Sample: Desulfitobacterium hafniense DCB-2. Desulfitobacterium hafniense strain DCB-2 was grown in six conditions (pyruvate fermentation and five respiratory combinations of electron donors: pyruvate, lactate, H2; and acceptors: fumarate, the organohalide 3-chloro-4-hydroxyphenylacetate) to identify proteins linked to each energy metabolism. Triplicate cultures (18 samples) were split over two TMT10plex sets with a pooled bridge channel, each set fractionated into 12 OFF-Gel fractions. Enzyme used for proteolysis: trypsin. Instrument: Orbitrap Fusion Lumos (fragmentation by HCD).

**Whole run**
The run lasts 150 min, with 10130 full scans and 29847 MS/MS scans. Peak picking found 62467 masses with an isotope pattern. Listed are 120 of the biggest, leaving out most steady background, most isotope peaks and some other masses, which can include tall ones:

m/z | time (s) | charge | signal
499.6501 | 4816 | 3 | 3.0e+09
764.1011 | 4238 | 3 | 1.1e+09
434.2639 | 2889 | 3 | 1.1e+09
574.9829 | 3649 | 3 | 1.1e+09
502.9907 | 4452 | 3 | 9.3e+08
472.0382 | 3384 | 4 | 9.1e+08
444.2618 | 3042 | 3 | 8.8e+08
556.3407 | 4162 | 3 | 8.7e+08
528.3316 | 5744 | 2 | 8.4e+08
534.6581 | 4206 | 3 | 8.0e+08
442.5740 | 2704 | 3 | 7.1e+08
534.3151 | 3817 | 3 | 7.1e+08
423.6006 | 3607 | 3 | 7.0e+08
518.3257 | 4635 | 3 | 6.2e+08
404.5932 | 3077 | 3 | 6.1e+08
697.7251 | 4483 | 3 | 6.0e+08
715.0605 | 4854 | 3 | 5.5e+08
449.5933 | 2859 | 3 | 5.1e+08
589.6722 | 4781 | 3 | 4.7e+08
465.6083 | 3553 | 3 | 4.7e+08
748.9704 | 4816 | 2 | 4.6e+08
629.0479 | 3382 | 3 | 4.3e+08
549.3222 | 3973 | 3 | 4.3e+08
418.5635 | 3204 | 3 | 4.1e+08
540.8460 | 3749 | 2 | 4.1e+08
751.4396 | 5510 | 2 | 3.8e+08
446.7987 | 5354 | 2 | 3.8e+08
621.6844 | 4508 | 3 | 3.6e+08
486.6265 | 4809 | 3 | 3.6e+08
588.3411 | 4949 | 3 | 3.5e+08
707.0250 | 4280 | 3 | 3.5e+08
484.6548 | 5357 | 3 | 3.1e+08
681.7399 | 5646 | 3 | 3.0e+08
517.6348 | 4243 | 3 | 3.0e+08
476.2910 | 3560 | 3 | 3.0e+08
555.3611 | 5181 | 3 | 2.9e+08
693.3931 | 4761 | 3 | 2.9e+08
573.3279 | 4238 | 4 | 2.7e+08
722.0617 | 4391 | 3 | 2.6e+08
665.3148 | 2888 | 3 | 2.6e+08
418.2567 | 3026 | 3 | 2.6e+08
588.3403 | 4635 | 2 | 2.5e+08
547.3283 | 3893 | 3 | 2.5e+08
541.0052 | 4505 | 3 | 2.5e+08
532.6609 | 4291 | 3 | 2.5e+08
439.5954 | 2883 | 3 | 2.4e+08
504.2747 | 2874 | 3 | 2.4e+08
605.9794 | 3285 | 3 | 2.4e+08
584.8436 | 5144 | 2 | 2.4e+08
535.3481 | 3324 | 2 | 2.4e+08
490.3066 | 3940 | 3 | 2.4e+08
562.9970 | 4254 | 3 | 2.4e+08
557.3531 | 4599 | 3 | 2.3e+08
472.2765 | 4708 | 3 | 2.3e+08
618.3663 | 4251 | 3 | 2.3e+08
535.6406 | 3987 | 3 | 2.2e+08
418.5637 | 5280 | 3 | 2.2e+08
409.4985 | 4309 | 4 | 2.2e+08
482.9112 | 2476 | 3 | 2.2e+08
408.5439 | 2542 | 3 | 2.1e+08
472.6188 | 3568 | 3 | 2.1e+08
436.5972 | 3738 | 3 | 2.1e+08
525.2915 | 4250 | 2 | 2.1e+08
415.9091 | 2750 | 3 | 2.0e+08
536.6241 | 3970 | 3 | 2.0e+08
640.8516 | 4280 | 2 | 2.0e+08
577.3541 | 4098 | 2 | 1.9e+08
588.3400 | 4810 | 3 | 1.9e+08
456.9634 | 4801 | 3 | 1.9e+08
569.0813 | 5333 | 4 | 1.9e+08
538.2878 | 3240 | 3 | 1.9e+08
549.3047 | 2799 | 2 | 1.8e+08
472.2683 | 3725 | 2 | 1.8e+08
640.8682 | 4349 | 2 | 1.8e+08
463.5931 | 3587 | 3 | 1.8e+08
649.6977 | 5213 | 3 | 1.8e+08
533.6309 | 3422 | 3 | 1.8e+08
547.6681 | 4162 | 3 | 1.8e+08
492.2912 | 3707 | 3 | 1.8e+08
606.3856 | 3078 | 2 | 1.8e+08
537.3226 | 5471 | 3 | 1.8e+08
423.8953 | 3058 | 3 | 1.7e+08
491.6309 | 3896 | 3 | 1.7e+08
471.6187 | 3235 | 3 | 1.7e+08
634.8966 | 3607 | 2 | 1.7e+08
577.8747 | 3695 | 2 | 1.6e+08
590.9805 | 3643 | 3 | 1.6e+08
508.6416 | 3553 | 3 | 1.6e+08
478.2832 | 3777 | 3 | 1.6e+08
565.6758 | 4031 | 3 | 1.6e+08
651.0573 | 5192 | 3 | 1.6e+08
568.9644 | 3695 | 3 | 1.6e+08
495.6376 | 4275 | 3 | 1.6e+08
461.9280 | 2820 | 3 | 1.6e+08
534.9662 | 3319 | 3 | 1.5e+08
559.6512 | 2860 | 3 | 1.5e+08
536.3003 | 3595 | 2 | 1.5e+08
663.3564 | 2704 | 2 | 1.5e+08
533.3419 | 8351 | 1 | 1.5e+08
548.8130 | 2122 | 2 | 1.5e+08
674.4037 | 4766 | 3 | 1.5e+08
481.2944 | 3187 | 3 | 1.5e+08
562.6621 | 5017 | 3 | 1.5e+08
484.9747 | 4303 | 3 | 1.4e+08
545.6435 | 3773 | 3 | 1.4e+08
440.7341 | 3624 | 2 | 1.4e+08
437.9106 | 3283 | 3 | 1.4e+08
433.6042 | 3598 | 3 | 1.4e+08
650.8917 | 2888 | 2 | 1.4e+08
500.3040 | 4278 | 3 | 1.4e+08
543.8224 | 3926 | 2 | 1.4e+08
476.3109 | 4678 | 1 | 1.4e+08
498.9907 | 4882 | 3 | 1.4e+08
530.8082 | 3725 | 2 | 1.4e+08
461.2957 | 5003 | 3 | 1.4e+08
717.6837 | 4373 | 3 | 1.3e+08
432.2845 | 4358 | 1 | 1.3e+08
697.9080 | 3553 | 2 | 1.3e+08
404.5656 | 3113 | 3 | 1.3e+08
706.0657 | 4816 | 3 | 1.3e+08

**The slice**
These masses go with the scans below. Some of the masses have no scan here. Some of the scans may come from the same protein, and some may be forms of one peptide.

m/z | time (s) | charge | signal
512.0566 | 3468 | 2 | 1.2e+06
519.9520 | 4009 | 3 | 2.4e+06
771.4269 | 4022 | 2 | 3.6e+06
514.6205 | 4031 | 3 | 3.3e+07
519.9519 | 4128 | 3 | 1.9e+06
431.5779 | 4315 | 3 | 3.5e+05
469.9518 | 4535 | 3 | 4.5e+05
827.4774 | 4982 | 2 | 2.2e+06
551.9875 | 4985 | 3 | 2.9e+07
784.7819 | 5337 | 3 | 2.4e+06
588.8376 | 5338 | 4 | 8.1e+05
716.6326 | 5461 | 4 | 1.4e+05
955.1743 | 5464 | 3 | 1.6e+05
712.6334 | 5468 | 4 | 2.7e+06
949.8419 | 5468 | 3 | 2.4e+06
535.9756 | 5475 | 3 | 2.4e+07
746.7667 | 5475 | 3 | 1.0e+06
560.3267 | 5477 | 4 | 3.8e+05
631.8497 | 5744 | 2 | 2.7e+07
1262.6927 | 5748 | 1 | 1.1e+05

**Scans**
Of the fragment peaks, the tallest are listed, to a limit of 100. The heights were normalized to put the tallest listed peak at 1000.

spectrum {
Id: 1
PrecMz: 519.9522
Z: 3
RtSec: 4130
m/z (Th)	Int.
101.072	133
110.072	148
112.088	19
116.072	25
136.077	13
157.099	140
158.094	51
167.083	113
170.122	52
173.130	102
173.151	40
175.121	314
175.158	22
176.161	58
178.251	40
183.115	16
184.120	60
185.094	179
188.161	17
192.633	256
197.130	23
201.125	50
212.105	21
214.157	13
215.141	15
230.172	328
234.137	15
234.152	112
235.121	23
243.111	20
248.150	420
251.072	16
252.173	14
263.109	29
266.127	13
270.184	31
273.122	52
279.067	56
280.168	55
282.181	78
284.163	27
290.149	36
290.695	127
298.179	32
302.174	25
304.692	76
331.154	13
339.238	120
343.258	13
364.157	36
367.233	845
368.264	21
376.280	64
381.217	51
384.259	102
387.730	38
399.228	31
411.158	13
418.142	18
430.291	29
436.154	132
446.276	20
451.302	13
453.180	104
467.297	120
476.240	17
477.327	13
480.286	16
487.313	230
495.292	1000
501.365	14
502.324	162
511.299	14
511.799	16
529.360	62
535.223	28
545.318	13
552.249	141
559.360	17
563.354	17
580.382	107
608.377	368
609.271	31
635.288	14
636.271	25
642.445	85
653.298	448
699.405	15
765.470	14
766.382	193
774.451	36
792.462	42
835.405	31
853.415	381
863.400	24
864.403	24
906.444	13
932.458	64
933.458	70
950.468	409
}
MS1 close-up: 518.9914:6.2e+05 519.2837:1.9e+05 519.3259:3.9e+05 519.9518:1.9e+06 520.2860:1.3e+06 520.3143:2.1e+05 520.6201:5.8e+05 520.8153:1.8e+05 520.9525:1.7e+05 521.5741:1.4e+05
Peptide candidates: {"[TMT6plex]-HQLPSITVM[Dioxidation]DR": 0.90}
Source protein: Valine--tRNA ligase (valS, B8FVG4)
Peak identities: 175.12 y1, 290.15 y2, 453.18 y3, 552.25 y4, 653.30 y5, 766.38 y6, 853.42 y7, 950.47 y8, 367.23 b1, 184.12 b1²⁺, 495.29 b2, 248.15 b2²⁺, 608.38 b3, 304.69 b3²⁺, 792.46 b5, 158.09 y1-NH3, 273.12 y2-NH3, 436.15 y3-NH3, 535.22 y4-NH3, 635.29 y5-H2O, 636.27 y5-NH3, 835.41 y7-H2O, 932.46 y8-H2O, 774.45 b5-H2O, 387.73 b5-H2O²⁺, 339.24 a1, 467.30 a2, 580.38 a3, 157.10 int PS-CO, 167.08 int PS-H2O, 173.13 int SI-CO, 183.12 int SI-H2O, 185.09 int PS, 197.13 int IT-H2O, 201.13 int SI, 215.14 int IT, 251.07 int M[Dioxidation]D-CO, 263.11 int VM[Dioxidation], 279.07 int M[Dioxidation]D, 280.17 int LPS-H2O, 284.16 int SIT-H2O, 298.18 int LPS, 302.17 int SIT, 364.16 int TVM[Dioxidation], 399.23 int PSIT, 101.07 Imm-Q, 110.07 Imm-H, 112.09 Imm-R-NH3, 230.17 cleaved tag, 933.46 y8-H2O M+1

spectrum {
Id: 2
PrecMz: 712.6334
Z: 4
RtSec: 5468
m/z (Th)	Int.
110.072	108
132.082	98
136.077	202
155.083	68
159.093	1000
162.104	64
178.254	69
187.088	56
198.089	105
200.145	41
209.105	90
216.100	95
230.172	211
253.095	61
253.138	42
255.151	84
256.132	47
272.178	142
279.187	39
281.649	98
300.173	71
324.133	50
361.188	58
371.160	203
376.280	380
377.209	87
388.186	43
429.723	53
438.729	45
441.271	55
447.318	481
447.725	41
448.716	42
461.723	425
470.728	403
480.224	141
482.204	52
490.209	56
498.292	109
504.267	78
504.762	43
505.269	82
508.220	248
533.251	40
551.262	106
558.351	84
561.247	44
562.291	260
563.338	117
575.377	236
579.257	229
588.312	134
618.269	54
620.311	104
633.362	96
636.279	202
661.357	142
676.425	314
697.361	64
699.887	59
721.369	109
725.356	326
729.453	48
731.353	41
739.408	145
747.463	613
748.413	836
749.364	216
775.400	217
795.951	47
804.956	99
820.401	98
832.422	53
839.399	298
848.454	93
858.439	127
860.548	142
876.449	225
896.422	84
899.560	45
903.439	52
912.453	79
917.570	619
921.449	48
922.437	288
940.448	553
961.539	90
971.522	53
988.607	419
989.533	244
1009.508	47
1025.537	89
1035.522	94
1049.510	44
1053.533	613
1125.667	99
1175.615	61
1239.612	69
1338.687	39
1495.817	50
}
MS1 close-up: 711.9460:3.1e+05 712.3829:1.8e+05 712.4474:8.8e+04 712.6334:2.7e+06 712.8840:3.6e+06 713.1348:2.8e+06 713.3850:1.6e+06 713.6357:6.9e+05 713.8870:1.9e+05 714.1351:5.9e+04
Peptide candidates: {"[TMT6plex]-M[Oxidation]QGYNTLWLPGTDHAGIATQAK[TMT6plex]": 0.99}
Source protein: Valine--tRNA ligase (valS, B8FVG4)
Peak identities: 376.28 y1, 447.32 y2, 575.38 y3, 676.43 y4, 747.46 y5, 860.55 y6, 917.57 y7, 988.61 y8, 1125.67 y9, 563.34 y9²⁺, 699.89 y12²⁺, 1495.82 y13, 748.41 y13²⁺, 804.96 y14²⁺, 377.21 b1, 505.27 b2, 562.29 b3, 725.36 b4, 839.40 b5, 940.45 b6, 1053.53 b7, 1239.61 b8, 558.35 y3-NH3, 729.45 y5-H2O, 899.56 y7-H2O, 739.41 y13-H2O²⁺, 795.95 y14-H2O²⁺, 441.27 b2-CH4SO, 498.29 b3-CH4SO, 661.36 b4-CH4SO, 775.40 b5-CH4SO, 876.45 b6-CH4SO, 922.44 b6-H2O, 989.53 b7-CH4SO, 1035.52 b7-H2O, 1175.62 b8-CH4SO, 921.45 b14-H2O²⁺, 697.36 a4, 912.45 a6, 1025.54 a7, 155.08 int PG, 198.09 int NT-H2O, 209.11 int HA, 216.10 int NT, 253.10 int DH, 256.13 int PGT, 272.18 int LW-CO, 300.17 int LW, 324.13 int DHA, 371.16 int PGTD, 508.22 int PGTDH, 579.26 int PGTDHA, 110.07 Imm-H, 136.08 Imm-Y, 159.09 Imm-W, 230.17 cleaved tag

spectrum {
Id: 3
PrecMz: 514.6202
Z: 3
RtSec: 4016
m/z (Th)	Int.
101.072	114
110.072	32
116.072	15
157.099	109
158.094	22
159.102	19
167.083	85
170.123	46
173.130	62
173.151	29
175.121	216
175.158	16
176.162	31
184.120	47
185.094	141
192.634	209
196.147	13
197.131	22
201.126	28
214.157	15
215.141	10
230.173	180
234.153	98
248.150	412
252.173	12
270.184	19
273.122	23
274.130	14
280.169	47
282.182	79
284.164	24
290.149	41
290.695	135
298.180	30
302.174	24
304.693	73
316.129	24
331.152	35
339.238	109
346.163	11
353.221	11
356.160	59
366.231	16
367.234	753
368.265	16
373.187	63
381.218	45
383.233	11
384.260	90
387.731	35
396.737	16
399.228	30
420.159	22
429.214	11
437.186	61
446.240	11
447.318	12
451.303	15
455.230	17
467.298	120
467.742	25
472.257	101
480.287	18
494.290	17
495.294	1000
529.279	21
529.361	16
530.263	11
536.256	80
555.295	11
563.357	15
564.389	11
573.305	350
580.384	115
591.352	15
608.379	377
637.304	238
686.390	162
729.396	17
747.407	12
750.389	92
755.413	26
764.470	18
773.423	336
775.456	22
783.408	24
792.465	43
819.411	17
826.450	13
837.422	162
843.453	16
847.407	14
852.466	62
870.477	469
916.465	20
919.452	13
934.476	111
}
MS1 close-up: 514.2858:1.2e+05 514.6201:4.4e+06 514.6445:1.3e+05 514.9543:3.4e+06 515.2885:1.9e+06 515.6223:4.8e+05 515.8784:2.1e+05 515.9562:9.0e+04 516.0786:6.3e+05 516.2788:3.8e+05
Compared with scan 1, this peptide measures about 16.00 Da lighter. Recurring here: scan 1's b1²⁺, b2, b2²⁺, b3, b3²⁺, b5, y1 and y2. Moved by the same mass: that scan's y3 to 437.19, y4 to 536.26, y5 to 637.30, y6 to 750.39, y7 to 837.42.
Peptide candidates: {"[TMT6plex]-HQLPSITVM[Oxidation]DR": 0.99}
Source protein: Valine--tRNA ligase (valS, B8FVG4)
Peak identities: 175.12 y1, 290.15 y2, 437.19 y3, 536.26 y4, 637.30 y5, 750.39 y6, 837.42 y7, 934.48 y8, 467.74 y8²⁺, 367.23 b1, 184.12 b1²⁺, 495.29 b2, 248.15 b2²⁺, 608.38 b3, 304.69 b3²⁺, 353.22 b4²⁺, 792.47 b5, 396.74 b5²⁺, 158.09 y1-NH3, 273.12 y2-NH3, 373.19 y3-CH4SO, 420.16 y3-NH3, 472.26 y4-CH4SO, 573.31 y5-CH4SO, 686.39 y6-CH4SO, 773.42 y7-CH4SO, 819.41 y7-H2O, 870.48 y8-CH4SO, 916.47 y8-H2O, 591.35 b3-NH3, 387.73 b5-H2O²⁺, 339.24 a1, 467.30 a2, 580.38 a3, 764.47 a5, 157.10 int PS-CO, 167.08 int PS-H2O, 173.13 int SI-CO, 185.09 int PS, 197.13 int IT-H2O, 201.13 int SI, 215.14 int IT, 280.17 int LPS-H2O, 284.16 int SIT-H2O, 298.18 int LPS, 302.17 int SIT, 399.23 int PSIT, 101.07 Imm-Q, 110.07 Imm-H, 230.17 cleaved tag

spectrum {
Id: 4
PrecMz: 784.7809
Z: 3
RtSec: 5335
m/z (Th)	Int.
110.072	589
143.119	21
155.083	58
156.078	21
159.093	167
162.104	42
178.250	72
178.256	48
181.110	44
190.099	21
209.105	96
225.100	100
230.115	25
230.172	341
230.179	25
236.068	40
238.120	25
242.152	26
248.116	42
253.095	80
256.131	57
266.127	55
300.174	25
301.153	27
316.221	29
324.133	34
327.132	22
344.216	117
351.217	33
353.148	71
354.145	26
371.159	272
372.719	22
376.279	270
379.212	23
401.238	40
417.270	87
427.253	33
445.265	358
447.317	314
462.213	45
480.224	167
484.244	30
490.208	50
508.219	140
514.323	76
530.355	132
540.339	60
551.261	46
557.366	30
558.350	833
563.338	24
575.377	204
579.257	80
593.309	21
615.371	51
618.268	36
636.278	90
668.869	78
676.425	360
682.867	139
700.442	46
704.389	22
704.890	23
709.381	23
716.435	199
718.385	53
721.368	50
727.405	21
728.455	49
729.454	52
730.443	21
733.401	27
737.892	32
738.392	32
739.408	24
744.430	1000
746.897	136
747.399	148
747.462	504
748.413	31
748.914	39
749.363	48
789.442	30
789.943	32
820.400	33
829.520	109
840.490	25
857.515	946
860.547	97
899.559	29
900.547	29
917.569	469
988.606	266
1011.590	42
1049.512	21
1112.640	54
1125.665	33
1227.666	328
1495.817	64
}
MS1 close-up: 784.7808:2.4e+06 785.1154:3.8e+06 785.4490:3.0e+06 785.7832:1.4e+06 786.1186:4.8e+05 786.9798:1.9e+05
Relative to scan 2, the neutral mass is about 495.18 Da lighter. Recurring here: scan 2's y5, y6, y7, y8, y9, y9²⁺, y13 and y13²⁺. Shifted by that mass: that scan's b5 to 344.22 (b1 here), b6 to 445.27 (b2 here), b7 to 558.35 (b3 here), b8 to 744.43 (b4 here).
Peptide candidates: {"[TMT6plex]-NTLWLPGTDHAGIATQAK[TMT6plex]": 0.99}
Source protein: Valine--tRNA ligase (valS, B8FVG4)
Peak identities: 376.28 y1, 447.32 y2, 575.38 y3, 676.43 y4, 747.46 y5, 860.55 y6, 917.57 y7, 988.61 y8, 1125.67 y9, 563.34 y9²⁺, 1495.82 y13, 748.41 y13²⁺, 344.22 b1, 445.27 b2, 558.35 b3, 744.43 b4, 857.52 b5, 1011.59 b7, 1112.64 b8, 1227.67 b9, 682.87 b10²⁺, 718.39 b11²⁺, 746.90 b12²⁺, 557.37 y3-H2O, 729.45 y5-H2O, 899.56 y7-H2O, 900.55 y7-NH3, 739.41 y13-H2O²⁺, 427.25 b2-H2O, 540.34 b3-H2O, 727.41 b4-NH3, 840.49 b5-NH3, 709.38 b11-H2O²⁺, 737.89 b12-H2O²⁺, 316.22 a1, 417.27 a2, 530.36 a3, 716.44 a4, 829.52 a5, 155.08 int PG, 181.11 int HA-CO, 209.11 int HA, 225.10 int DH-CO, 230.12 int TQ, 238.12 int PGT-H2O, 242.15 int AGI, 253.10 int DH, 256.13 int PGT, 266.13 int HAG, 300.17 int LW, 301.15 int ATQ, 324.13 int DHA, 354.15 int TDH, 371.16 int PGTD, 379.21 int HAGI, 508.22 int PGTDH, 579.26 int PGTDHA, 110.07 Imm-H, 159.09 Imm-W, 230.17 cleaved tag, 738.39 b12-H2O²⁺ M+1, 747.40 b12²⁺ M+1, 748.91 y13²⁺ M+1

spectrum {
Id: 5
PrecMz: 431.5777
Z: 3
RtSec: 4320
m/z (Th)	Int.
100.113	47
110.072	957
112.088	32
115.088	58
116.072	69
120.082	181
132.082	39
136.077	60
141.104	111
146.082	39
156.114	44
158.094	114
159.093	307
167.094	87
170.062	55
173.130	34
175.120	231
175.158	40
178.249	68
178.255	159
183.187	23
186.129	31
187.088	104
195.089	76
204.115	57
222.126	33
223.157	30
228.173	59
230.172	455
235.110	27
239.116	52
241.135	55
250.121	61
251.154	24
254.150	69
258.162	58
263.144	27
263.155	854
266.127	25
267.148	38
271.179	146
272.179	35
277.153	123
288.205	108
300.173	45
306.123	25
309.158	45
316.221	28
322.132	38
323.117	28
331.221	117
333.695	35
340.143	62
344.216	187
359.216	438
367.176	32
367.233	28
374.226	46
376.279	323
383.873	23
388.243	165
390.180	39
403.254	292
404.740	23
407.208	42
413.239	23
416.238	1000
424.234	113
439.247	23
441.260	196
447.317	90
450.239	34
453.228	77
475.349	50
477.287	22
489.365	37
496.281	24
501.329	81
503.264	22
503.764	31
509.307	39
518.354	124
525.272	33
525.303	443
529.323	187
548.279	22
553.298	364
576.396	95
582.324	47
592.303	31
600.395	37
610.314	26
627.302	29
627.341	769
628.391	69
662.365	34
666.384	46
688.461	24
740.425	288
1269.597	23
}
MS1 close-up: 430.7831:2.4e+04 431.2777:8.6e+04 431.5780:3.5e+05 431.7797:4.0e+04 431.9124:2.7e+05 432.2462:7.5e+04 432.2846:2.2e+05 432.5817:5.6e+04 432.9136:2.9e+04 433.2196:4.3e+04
Peptide candidates: {"[TMT6plex]-EGHLWH[Oxidation]LR": 0.75}
Source protein: Valine--tRNA ligase (valS, B8FVG4), if the peptide is right
Peak identities: 175.12 y1, 288.21 y2, 441.26 y3, 627.34 y4, 740.43 y5, 439.25 y6²⁺, 359.22 b1, 416.24 b2, 553.30 b3, 277.15 b3²⁺, 666.38 b4, 333.70 b4²⁺, 503.26 b6²⁺, 158.09 y1-NH3, 271.18 y2-NH3, 424.23 y3-NH3, 610.31 y4-NH3, 331.22 a1, 388.24 a2, 525.30 a3, 167.09 int GH-CO, 195.09 int GH, 223.16 int HL-CO, 251.15 int HL, 267.15 int H[Oxidation]L, 272.18 int LW-CO, 300.17 int LW, 340.14 int WH[Oxidation], 453.23 int LWH[Oxidation], 110.07 Imm-H, 112.09 Imm-R-NH3, 159.09 Imm-W, 230.17 cleaved tag

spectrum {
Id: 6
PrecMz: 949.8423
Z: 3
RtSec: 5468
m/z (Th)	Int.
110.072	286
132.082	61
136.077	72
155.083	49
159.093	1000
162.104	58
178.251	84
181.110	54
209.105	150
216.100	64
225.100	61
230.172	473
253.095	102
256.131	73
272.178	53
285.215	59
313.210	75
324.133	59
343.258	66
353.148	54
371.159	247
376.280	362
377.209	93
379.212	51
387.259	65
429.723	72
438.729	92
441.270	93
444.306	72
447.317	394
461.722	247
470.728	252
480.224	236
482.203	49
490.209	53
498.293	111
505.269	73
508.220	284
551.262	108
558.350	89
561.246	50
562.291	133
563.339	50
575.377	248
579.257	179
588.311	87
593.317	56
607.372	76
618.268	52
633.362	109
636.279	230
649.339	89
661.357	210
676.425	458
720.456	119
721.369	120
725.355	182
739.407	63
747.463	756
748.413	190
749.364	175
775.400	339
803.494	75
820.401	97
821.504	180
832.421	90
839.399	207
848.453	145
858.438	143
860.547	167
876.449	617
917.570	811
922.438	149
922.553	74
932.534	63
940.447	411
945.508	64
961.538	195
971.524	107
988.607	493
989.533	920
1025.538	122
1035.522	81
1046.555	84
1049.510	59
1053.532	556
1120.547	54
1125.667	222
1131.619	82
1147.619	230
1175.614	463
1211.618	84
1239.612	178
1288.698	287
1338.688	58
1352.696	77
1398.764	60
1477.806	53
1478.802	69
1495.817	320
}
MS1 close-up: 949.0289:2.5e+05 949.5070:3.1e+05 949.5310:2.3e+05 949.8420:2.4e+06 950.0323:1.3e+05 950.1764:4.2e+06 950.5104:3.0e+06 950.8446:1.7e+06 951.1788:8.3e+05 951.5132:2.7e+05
Same neutral mass as scan 2, at another charge and at about the same time. The peaks in common include that scan's y5, y6, y7, y8, y9, y9²⁺, y13 and y13²⁺.
Peptide candidates: {"[TMT6plex]-M[Oxidation]QGYNTLWLPGTDHAGIATQAK[TMT6plex]": 0.99}
Source protein: Valine--tRNA ligase (valS, B8FVG4)
Peak identities: 376.28 y1, 447.32 y2, 575.38 y3, 676.43 y4, 747.46 y5, 860.55 y6, 917.57 y7, 988.61 y8, 1125.67 y9, 563.34 y9²⁺, 1398.76 y12, 1495.82 y13, 748.41 y13²⁺, 377.21 b1, 505.27 b2, 562.29 b3, 725.36 b4, 839.40 b5, 940.45 b6, 1053.53 b7, 1239.61 b8, 1352.70 b9, 558.35 y3-NH3, 1477.81 y13-H2O, 1478.80 y13-NH3, 739.41 y13-H2O²⁺, 441.27 b2-CH4SO, 498.29 b3-CH4SO, 661.36 b4-CH4SO, 775.40 b5-CH4SO, 876.45 b6-CH4SO, 922.44 b6-H2O, 989.53 b7-CH4SO, 1035.52 b7-H2O, 1175.61 b8-CH4SO, 1288.70 b9-CH4SO, 1025.54 a7, 1211.62 a8, 155.08 int PG, 181.11 int HA-CO, 209.11 int HA, 216.10 int NT, 225.10 int DH-CO, 253.10 int DH, 256.13 int PGT, 324.13 int DHA, 371.16 int PGTD, 379.21 int HAGI, 508.22 int PGTDH, 579.26 int PGTDHA, 110.07 Imm-H, 136.08 Imm-Y, 159.09 Imm-W, 230.17 cleaved tag

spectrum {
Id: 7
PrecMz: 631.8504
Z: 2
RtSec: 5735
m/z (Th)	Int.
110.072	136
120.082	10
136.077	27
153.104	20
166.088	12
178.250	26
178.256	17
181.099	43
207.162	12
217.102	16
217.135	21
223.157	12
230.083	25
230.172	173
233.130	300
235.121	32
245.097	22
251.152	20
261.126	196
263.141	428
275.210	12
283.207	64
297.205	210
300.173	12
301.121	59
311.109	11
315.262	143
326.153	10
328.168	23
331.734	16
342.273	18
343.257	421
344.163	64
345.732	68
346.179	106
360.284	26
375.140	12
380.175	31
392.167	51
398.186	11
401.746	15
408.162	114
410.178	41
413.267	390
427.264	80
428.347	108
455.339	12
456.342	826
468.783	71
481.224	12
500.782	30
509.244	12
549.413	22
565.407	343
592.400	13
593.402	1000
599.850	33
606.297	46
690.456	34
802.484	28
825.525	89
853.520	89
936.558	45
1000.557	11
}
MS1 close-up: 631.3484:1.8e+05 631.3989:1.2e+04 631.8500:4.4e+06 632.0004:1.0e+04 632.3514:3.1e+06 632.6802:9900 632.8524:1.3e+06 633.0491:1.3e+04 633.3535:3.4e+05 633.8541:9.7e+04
Peptide candidates: {"[TMT6plex]-LLHPYM[Oxidation]PF": 0.99}
Source protein: Valine--tRNA ligase (valS, B8FVG4)
Peak identities: 166.09 y1, 263.14 y2, 410.18 y3, 343.26 b1, 456.34 b2, 593.40 b3, 690.46 b4, 345.73 b4²⁺, 853.52 b5, 427.26 b5²⁺, 1000.56 b6, 500.78 b6²⁺, 346.18 y3-CH4SO, 392.17 y3-H2O, 509.24 y4-CH4SO, 606.30 y5-CH4SO, 936.56 b6-CH4SO, 315.26 a1, 428.35 a2, 565.41 a3, 825.53 a5, 599.85 prec-CH4SO²⁺, 217.10 int M[Oxidation]P-CO, 223.16 int LH-CO, 233.13 int PY-CO, 235.12 int HP, 245.10 int M[Oxidation]P, 251.15 int LH, 261.13 int PY, 311.11 int YM[Oxidation], 398.19 int HPY, 408.16 int PYM[Oxidation], 110.07 Imm-H, 120.08 Imm-F, 136.08 Imm-Y, 230.17 cleaved tag

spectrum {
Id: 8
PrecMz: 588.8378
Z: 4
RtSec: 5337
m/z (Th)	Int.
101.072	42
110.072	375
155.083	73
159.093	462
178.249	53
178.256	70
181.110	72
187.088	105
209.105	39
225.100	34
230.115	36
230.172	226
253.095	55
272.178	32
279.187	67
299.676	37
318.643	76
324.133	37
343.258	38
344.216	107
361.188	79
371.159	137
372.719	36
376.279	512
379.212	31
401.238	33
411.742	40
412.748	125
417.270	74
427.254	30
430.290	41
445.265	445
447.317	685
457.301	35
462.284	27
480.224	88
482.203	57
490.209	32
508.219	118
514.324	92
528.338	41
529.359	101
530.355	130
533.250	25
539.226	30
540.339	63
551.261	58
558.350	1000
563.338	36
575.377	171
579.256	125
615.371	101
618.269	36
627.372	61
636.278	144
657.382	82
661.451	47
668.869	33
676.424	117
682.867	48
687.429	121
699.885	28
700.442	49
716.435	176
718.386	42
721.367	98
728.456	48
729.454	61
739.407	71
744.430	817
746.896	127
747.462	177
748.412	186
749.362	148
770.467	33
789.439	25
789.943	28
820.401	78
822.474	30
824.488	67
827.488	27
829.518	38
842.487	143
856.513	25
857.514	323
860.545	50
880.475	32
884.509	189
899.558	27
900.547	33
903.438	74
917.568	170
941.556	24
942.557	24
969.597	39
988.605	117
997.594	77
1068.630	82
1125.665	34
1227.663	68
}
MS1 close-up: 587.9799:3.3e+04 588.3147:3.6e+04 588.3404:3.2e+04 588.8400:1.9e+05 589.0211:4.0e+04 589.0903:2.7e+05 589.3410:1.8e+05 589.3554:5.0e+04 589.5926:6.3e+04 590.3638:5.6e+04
Same neutral mass as scan 4, in a different charge state and at about the same time. The peaks in common include that scan's y4, y5, y6, y7, y8, y9, y9²⁺ and y13²⁺.
Peptide candidates: {"[TMT6plex]-NTLWLPGTDHAGIATQAK[TMT6plex]": 0.99}
Source protein: Valine--tRNA ligase (valS, B8FVG4)
Peak identities: 376.28 y1, 447.32 y2, 575.38 y3, 676.42 y4, 747.46 y5, 860.55 y6, 917.57 y7, 988.61 y8, 1125.67 y9, 563.34 y9²⁺, 699.89 y12²⁺, 748.41 y13²⁺, 344.22 b1, 445.27 b2, 558.35 b3, 744.43 b4, 857.51 b5, 1227.66 b9, 682.87 b10²⁺, 718.39 b11²⁺, 746.90 b12²⁺, 430.29 y2-NH3, 729.45 y5-H2O, 899.56 y7-H2O, 900.55 y7-NH3, 739.41 y13-H2O²⁺, 427.25 b2-H2O, 540.34 b3-H2O, 880.48 b15-H2O²⁺, 417.27 a2, 530.36 a3, 716.44 a4, 829.52 a5, 155.08 int PG, 181.11 int HA-CO, 209.11 int HA, 225.10 int DH-CO, 230.12 int TQ, 253.10 int DH, 324.13 int DHA, 371.16 int PGTD, 379.21 int HAGI, 508.22 int PGTDH, 579.26 int PGTDHA, 101.07 Imm-Q, 110.07 Imm-H, 159.09 Imm-W, 230.17 cleaved tag

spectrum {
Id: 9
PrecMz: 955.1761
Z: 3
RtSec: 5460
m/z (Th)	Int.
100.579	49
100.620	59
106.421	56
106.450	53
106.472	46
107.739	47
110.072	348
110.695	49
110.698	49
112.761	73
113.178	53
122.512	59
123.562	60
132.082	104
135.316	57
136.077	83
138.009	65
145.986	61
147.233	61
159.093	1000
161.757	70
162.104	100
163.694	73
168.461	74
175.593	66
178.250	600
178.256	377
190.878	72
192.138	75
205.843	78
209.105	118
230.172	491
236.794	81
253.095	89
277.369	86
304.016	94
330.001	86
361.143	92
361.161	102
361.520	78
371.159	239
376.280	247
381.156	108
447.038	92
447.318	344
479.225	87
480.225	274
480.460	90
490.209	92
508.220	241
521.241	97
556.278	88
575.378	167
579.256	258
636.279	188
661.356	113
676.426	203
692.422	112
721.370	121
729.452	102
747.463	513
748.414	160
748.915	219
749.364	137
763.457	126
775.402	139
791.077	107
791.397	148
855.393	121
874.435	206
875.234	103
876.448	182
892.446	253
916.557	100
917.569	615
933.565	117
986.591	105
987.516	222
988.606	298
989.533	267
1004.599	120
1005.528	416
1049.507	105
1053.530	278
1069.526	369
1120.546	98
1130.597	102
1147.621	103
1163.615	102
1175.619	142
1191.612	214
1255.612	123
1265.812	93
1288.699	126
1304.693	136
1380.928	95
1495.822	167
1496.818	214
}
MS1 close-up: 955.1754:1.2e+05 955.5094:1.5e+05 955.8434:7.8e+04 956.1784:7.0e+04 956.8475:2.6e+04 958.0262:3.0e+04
Relative to scan 6, this peptide measures about 16.00 Da heavier. Recurring here: that scan's y2, y3, y4, y5, y7, y8, y13 and y13²⁺. Moved by the same mass: scan 6's b5 to 855.39, b7 to 1069.53, b8 to 1255.61.
Peptide candidates: {"[TMT6plex]-M[Dioxidation]QGYNTLWLPGTDHAGIATQAK[TMT6plex]": 0.90}
Source protein: Valine--tRNA ligase (valS, B8FVG4)
Peak identities: 376.28 y1, 447.32 y2, 575.38 y3, 676.43 y4, 747.46 y5, 917.57 y7, 988.61 y8, 1495.82 y13, 748.41 y13²⁺, 855.39 b5, 1069.53 b7, 1255.61 b8, 729.45 y5-H2O, 1163.62 y20-NH3²⁺, 371.16 int PGTD, 381.16 int DHAG, 508.22 int PGTDH, 579.26 int PGTDHA, 110.07 Imm-H, 136.08 Imm-Y, 159.09 Imm-W, 230.17 cleaved tag, 748.92 y13²⁺ M+1, 1496.82 y13 M+1

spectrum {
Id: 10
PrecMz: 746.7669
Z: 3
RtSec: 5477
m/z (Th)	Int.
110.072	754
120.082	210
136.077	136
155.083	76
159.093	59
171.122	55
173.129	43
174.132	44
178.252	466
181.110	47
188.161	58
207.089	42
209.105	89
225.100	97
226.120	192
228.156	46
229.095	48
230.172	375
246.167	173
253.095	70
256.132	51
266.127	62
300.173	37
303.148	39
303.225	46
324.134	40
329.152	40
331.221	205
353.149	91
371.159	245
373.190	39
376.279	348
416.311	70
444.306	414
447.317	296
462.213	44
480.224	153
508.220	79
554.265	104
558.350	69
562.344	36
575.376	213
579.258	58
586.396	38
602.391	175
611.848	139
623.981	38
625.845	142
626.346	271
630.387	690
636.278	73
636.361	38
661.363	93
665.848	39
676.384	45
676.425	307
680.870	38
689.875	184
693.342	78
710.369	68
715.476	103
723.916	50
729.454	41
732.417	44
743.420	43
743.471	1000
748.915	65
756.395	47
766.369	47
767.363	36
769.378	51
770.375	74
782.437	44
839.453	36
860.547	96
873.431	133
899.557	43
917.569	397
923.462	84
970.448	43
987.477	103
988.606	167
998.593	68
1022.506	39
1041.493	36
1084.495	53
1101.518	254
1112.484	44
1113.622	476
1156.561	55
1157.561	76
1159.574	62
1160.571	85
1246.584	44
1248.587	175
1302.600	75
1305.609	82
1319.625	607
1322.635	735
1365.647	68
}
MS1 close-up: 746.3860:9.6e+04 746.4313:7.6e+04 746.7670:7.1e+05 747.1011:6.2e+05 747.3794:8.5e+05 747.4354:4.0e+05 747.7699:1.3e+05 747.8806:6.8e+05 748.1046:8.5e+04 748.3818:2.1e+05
Compared with scan 4, this peptide measures about 114.04 Da lighter. Shared peaks include scan 4's y1, y2, y3, y4, y6, y7 and y8. Shifted by that mass: scan 4's b2 to 331.22 (b1 here), b3 to 444.31 (b2 here), b4 to 630.39 (b3 here), b5 to 743.47 (b4 here), b8 to 998.59 (b7 here).
Peptide candidates: {"[TMT6plex]-TLWLPGTDHAGIATQAK[TMT6plex]": 0.99}
Source protein: Valine--tRNA ligase (valS, B8FVG4)
Peak identities: 376.28 y1, 447.32 y2, 575.38 y3, 676.43 y4, 860.55 y6, 917.57 y7, 988.61 y8, 331.22 b1, 444.31 b2, 630.39 b3, 743.47 b4, 998.59 b7, 1113.62 b8, 625.85 b9²⁺, 661.36 b10²⁺, 689.88 b11²⁺, 558.35 y3-NH3, 729.45 y5-H2O, 899.56 y7-H2O, 611.85 y10-H2O²⁺, 680.87 b11-H2O²⁺, 303.23 a1, 416.31 a2, 602.39 a3, 715.48 a4, 155.08 int PG, 181.11 int HA-CO, 209.11 int HA, 225.10 int DH-CO, 253.10 int DH, 256.13 int PGT, 266.13 int HAG, 300.17 int LW, 324.13 int DHA, 371.16 int PGTD, 508.22 int PGTDH, 579.26 int PGTDHA, 110.07 Imm-H, 159.09 Imm-W, 230.17 cleaved tag

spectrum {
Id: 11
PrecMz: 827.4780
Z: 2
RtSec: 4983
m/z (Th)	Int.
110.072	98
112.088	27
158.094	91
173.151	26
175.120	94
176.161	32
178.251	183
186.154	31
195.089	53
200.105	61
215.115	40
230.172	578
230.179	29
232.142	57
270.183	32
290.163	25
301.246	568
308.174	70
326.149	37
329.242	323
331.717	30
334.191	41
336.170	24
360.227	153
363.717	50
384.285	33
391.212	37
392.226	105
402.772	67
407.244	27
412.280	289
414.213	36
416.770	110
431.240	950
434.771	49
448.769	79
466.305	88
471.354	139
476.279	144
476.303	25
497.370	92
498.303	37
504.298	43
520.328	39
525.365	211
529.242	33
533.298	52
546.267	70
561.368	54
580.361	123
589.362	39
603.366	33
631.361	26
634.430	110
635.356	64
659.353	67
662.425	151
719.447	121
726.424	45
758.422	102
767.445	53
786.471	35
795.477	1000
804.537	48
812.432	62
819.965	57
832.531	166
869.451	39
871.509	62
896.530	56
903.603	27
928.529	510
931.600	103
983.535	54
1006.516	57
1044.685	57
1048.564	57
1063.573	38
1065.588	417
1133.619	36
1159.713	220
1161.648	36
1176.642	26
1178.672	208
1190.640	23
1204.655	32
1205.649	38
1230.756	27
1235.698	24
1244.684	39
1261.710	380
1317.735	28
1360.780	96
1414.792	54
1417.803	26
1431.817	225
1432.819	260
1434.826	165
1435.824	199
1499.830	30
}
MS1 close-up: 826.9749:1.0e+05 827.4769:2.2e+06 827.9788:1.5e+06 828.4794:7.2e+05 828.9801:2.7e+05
Peptide candidates: {"[TMT6plex]-VM[Oxidation]IHGLVLDAQGR": 0.99}
Source protein: Valine--tRNA ligase (valS, B8FVG4)
Peak identities: 175.12 y1, 232.14 y2, 431.24 y4, 546.27 y5, 659.35 y6, 758.42 y7, 871.51 y8, 928.53 y9, 1065.59 y10, 533.30 y10²⁺, 1178.67 y11, 329.24 b1, 476.28 b2, 589.36 b3, 726.42 b4, 896.53 b6, 448.77 b6²⁺, 498.30 b7²⁺, 158.09 y1-NH3, 215.12 y2-NH3, 414.21 y4-NH3, 529.24 y5-NH3, 1048.56 y10-NH3, 1161.65 y11-NH3, 1261.71 y12-CH4SO, 412.28 b2-CH4SO, 525.37 b3-CH4SO, 662.43 b4-CH4SO, 719.45 b5-CH4SO, 832.53 b6-CH4SO, 931.60 b7-CH4SO, 1044.69 b8-CH4SO, 1159.71 b9-CH4SO, 1230.76 b10-CH4SO, 301.25 a1, 561.37 a3, 795.48 prec-CH4SO²⁺, 270.18 int GLV, 308.17 int IHG, 407.24 int HGLV, 110.07 Imm-H, 112.09 Imm-R-NH3, 230.17 cleaved tag

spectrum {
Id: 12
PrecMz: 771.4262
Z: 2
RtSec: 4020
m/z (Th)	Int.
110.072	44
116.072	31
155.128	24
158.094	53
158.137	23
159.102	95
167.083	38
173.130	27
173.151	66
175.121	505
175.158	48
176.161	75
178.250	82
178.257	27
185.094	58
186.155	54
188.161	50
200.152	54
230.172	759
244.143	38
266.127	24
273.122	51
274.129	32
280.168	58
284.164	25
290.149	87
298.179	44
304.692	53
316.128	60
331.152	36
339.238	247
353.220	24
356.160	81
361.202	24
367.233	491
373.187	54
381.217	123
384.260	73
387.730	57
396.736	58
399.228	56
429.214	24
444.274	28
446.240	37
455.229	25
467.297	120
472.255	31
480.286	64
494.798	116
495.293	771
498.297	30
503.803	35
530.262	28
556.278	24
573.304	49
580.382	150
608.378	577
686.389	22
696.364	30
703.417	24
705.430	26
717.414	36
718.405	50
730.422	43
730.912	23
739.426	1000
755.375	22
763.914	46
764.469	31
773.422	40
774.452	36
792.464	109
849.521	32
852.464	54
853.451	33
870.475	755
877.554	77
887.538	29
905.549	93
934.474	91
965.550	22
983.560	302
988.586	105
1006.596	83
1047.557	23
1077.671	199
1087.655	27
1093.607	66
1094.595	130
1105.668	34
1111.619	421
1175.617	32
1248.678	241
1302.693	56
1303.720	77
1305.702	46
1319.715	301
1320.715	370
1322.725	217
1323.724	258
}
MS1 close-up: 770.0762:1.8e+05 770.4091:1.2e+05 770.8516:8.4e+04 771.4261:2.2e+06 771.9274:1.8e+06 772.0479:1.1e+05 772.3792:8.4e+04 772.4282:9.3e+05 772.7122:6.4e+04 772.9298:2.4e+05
Same neutral mass as scan 3, at another charge and at about the same time. Shared peaks include that scan's b1, b2, b3, b5, b5²⁺, y1, y2 and y8.
Peptide candidates: {"[TMT6plex]-HQLPSITVM[Oxidation]DR": 0.99}
Source protein: Valine--tRNA ligase (valS, B8FVG4)
Peak identities: 175.12 y1, 290.15 y2, 934.47 y8, 1047.56 y9, 1175.62 y10, 367.23 b1, 495.29 b2, 608.38 b3, 705.43 b4, 792.46 b5, 396.74 b5²⁺, 905.55 b6, 1006.60 b7, 503.80 b7²⁺, 1105.67 b8, 158.09 y1-NH3, 273.12 y2-NH3, 373.19 y3-CH4SO, 472.26 y4-CH4SO, 573.30 y5-CH4SO, 686.39 y6-CH4SO, 773.42 y7-CH4SO, 870.48 y8-CH4SO, 983.56 y9-CH4SO, 1111.62 y10-CH4SO, 774.45 b5-H2O, 387.73 b5-H2O²⁺, 887.54 b6-H2O, 444.27 b6-H2O²⁺, 988.59 b7-H2O, 494.80 b7-H2O²⁺, 1087.66 b8-H2O, 339.24 a1, 467.30 a2, 580.38 a3, 764.47 a5, 877.55 a6, 1077.67 a8, 739.43 prec-CH4SO²⁺, 280.17 int LPS-H2O, 298.18 int LPS, 399.23 int PSIT, 498.30 int PSITV, 110.07 Imm-H, 230.17 cleaved tag

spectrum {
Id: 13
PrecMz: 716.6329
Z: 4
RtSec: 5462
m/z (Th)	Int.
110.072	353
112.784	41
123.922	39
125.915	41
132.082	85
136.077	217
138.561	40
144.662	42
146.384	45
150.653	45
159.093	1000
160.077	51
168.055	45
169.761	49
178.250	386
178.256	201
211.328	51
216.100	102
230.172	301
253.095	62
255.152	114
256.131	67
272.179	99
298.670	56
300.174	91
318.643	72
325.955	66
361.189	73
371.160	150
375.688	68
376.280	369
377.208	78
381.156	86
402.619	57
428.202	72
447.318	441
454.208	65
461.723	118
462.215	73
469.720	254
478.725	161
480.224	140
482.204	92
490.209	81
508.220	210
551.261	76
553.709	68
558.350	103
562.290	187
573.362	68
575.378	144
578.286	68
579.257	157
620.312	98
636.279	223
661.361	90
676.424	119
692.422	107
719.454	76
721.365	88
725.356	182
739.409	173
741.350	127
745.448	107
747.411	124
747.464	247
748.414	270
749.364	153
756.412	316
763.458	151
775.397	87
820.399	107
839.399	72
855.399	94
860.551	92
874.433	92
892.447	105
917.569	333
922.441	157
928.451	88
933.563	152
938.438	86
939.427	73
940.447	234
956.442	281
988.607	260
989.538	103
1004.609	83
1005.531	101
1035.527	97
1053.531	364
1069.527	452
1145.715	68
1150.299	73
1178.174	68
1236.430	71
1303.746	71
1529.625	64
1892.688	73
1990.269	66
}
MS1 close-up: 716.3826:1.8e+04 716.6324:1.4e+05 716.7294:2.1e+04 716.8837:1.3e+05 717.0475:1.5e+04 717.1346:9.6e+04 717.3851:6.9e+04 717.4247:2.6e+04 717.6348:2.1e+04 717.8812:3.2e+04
Same neutral mass as scan 9, at another charge and at about the same time. Recurring here: scan 9's y1, y2, y3, y4, y5, y7, y8 and y13²⁺.
Peptide candidates: {"[TMT6plex]-M[Dioxidation]QGYNTLWLPGTDHAGIATQAK[TMT6plex]": 0.85}
Source protein: Valine--tRNA ligase (valS, B8FVG4)
Peak identities: 376.28 y1, 447.32 y2, 575.38 y3, 676.42 y4, 747.46 y5, 860.55 y6, 917.57 y7, 988.61 y8, 748.41 y13²⁺, 578.29 b3, 741.35 b4, 855.40 b5, 956.44 b6, 1069.53 b7, 558.35 y3-NH3, 739.41 y13-H2O²⁺, 938.44 b6-H2O, 928.45 a6, 256.13 int PGT, 371.16 int PGTD, 381.16 int DHAG, 508.22 int PGTDH, 579.26 int PGTDHA, 110.07 Imm-H, 136.08 Imm-Y, 159.09 Imm-W, 230.17 cleaved tag

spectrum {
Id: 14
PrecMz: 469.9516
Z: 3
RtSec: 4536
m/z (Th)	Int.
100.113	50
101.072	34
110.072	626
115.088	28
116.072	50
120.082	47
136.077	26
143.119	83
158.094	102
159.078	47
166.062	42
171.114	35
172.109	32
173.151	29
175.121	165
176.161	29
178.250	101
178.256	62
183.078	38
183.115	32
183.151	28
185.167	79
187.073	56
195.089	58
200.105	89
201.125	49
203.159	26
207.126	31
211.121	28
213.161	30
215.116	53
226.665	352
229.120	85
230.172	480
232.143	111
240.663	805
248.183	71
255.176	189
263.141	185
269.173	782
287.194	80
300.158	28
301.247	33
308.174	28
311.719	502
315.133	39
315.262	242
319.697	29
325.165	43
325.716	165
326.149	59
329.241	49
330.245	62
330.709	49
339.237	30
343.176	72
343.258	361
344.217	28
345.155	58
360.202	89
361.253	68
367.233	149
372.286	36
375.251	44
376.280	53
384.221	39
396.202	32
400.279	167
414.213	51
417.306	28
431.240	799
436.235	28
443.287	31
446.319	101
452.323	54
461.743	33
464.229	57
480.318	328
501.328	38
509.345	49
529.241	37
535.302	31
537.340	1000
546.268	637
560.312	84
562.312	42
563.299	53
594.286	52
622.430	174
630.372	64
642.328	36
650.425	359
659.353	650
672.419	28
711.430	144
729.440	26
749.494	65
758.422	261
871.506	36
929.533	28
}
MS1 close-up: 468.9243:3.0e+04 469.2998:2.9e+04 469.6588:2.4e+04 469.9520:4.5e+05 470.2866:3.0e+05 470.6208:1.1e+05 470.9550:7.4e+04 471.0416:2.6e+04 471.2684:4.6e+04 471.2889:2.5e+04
Against scan 11, the neutral mass is about 246.11 Da lighter. The peaks in common include scan 11's y1, y2, y4, y5, y6, y7 and y8. Shifted by that mass, divided by the ion's charge: scan 11's b3 to 343.26 (b1 here), b4 to 480.32 (b2 here), b6 to 650.43 (b4 here), b6²⁺ to 325.72 (b4²⁺ here), b7²⁺ to 375.25 (b5²⁺ here).
Peptide candidates: {"[TMT6plex]-IHGLVLDAQGR": 0.99}
Source protein: Valine--tRNA ligase (valS, B8FVG4)
Peak identities: 175.12 y1, 232.14 y2, 360.20 y3, 431.24 y4, 546.27 y5, 659.35 y6, 758.42 y7, 871.51 y8, 343.26 b1, 480.32 b2, 240.66 b2²⁺, 537.34 b3, 269.17 b3²⁺, 650.43 b4, 325.72 b4²⁺, 749.49 b5, 375.25 b5²⁺, 158.09 y1-NH3, 215.12 y2-NH3, 343.18 y3-NH3, 414.21 y4-NH3, 529.24 y5-NH3, 642.33 y6-NH3, 315.26 a1, 452.32 a2, 509.35 a3, 622.43 a4, 143.12 int GL-CO, 159.08 int DA-CO, 171.11 int GL, 172.11 int AQ-CO, 185.17 int LV-CO, 187.07 int DA, 195.09 int HG, 200.11 int AQ, 201.13 int LD-CO, 213.16 int LV, 229.12 int LD, 300.16 int LDA, 308.17 int HGL, 315.13 int DAQ, 101.07 Imm-Q, 110.07 Imm-H, 230.17 cleaved tag

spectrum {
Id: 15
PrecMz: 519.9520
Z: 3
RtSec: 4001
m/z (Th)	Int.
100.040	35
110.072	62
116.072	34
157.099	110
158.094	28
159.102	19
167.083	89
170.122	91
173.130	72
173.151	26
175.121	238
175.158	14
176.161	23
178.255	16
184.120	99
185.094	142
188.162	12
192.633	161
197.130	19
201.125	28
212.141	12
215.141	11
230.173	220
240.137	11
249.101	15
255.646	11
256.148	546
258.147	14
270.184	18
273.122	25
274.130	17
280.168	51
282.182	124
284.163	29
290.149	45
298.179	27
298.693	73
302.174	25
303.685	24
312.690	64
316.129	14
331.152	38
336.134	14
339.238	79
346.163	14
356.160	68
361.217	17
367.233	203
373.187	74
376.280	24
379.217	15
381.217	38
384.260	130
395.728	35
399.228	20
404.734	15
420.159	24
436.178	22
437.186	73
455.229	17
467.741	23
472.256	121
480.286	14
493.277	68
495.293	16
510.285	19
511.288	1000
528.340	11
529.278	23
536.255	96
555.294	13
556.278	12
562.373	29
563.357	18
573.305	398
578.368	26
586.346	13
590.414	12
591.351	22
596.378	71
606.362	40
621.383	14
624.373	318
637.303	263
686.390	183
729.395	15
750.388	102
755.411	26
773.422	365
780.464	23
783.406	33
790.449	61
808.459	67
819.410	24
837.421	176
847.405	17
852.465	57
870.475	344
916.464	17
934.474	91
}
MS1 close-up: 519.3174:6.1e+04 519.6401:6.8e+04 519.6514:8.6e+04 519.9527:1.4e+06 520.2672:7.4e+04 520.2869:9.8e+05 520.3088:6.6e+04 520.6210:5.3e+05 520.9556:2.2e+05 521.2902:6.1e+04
Peptide candidates: unassigned

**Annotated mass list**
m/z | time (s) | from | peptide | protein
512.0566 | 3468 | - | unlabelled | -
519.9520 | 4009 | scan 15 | unlabelled | -
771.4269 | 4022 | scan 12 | [TMT6plex]-HQLPSITVM[Oxidation]DR | valS
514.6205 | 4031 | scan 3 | [TMT6plex]-HQLPSITVM[Oxidation]DR | valS
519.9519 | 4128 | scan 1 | [TMT6plex]-HQLPSITVM[Dioxidation]DR | valS
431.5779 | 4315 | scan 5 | [TMT6plex]-EGHLWH[Oxidation]LR (uncertain) | valS, if the peptide is right
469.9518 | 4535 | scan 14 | [TMT6plex]-IHGLVLDAQGR | valS
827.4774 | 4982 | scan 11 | [TMT6plex]-VM[Oxidation]IHGLVLDAQGR | valS
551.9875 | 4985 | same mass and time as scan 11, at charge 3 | [TMT6plex]-VM[Oxidation]IHGLVLDAQGR | valS
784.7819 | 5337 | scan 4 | [TMT6plex]-NTLWLPGTDHAGIATQAK[TMT6plex] | valS
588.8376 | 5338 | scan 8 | [TMT6plex]-NTLWLPGTDHAGIATQAK[TMT6plex] | valS
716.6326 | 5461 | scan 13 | [TMT6plex]-M[Dioxidation]QGYNTLWLPGTDHAGIATQAK[TMT6plex] | valS
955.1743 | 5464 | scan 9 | [TMT6plex]-M[Dioxidation]QGYNTLWLPGTDHAGIATQAK[TMT6plex] | valS
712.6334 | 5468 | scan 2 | [TMT6plex]-M[Oxidation]QGYNTLWLPGTDHAGIATQAK[TMT6plex] | valS
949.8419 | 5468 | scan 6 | [TMT6plex]-M[Oxidation]QGYNTLWLPGTDHAGIATQAK[TMT6plex] | valS
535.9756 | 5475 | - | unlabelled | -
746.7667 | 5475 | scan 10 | [TMT6plex]-TLWLPGTDHAGIATQAK[TMT6plex] | valS
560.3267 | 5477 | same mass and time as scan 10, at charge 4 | [TMT6plex]-TLWLPGTDHAGIATQAK[TMT6plex] | valS
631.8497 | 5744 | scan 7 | [TMT6plex]-LLHPYM[Oxidation]PF | valS
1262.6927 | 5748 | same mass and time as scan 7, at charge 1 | [TMT6plex]-LLHPYM[Oxidation]PF | valS

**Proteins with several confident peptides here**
- Scans 1, 2, 3, 4, 6, 7, 8, 9, 10, 11, 12, 13 and 14: 7 peptides of Valine--tRNA ligase (valS, B8FVG4). These scans cover residues 74-95, 292-302, 514-526 and 683-690 of its 881 residues. Scan 5 may belong here too.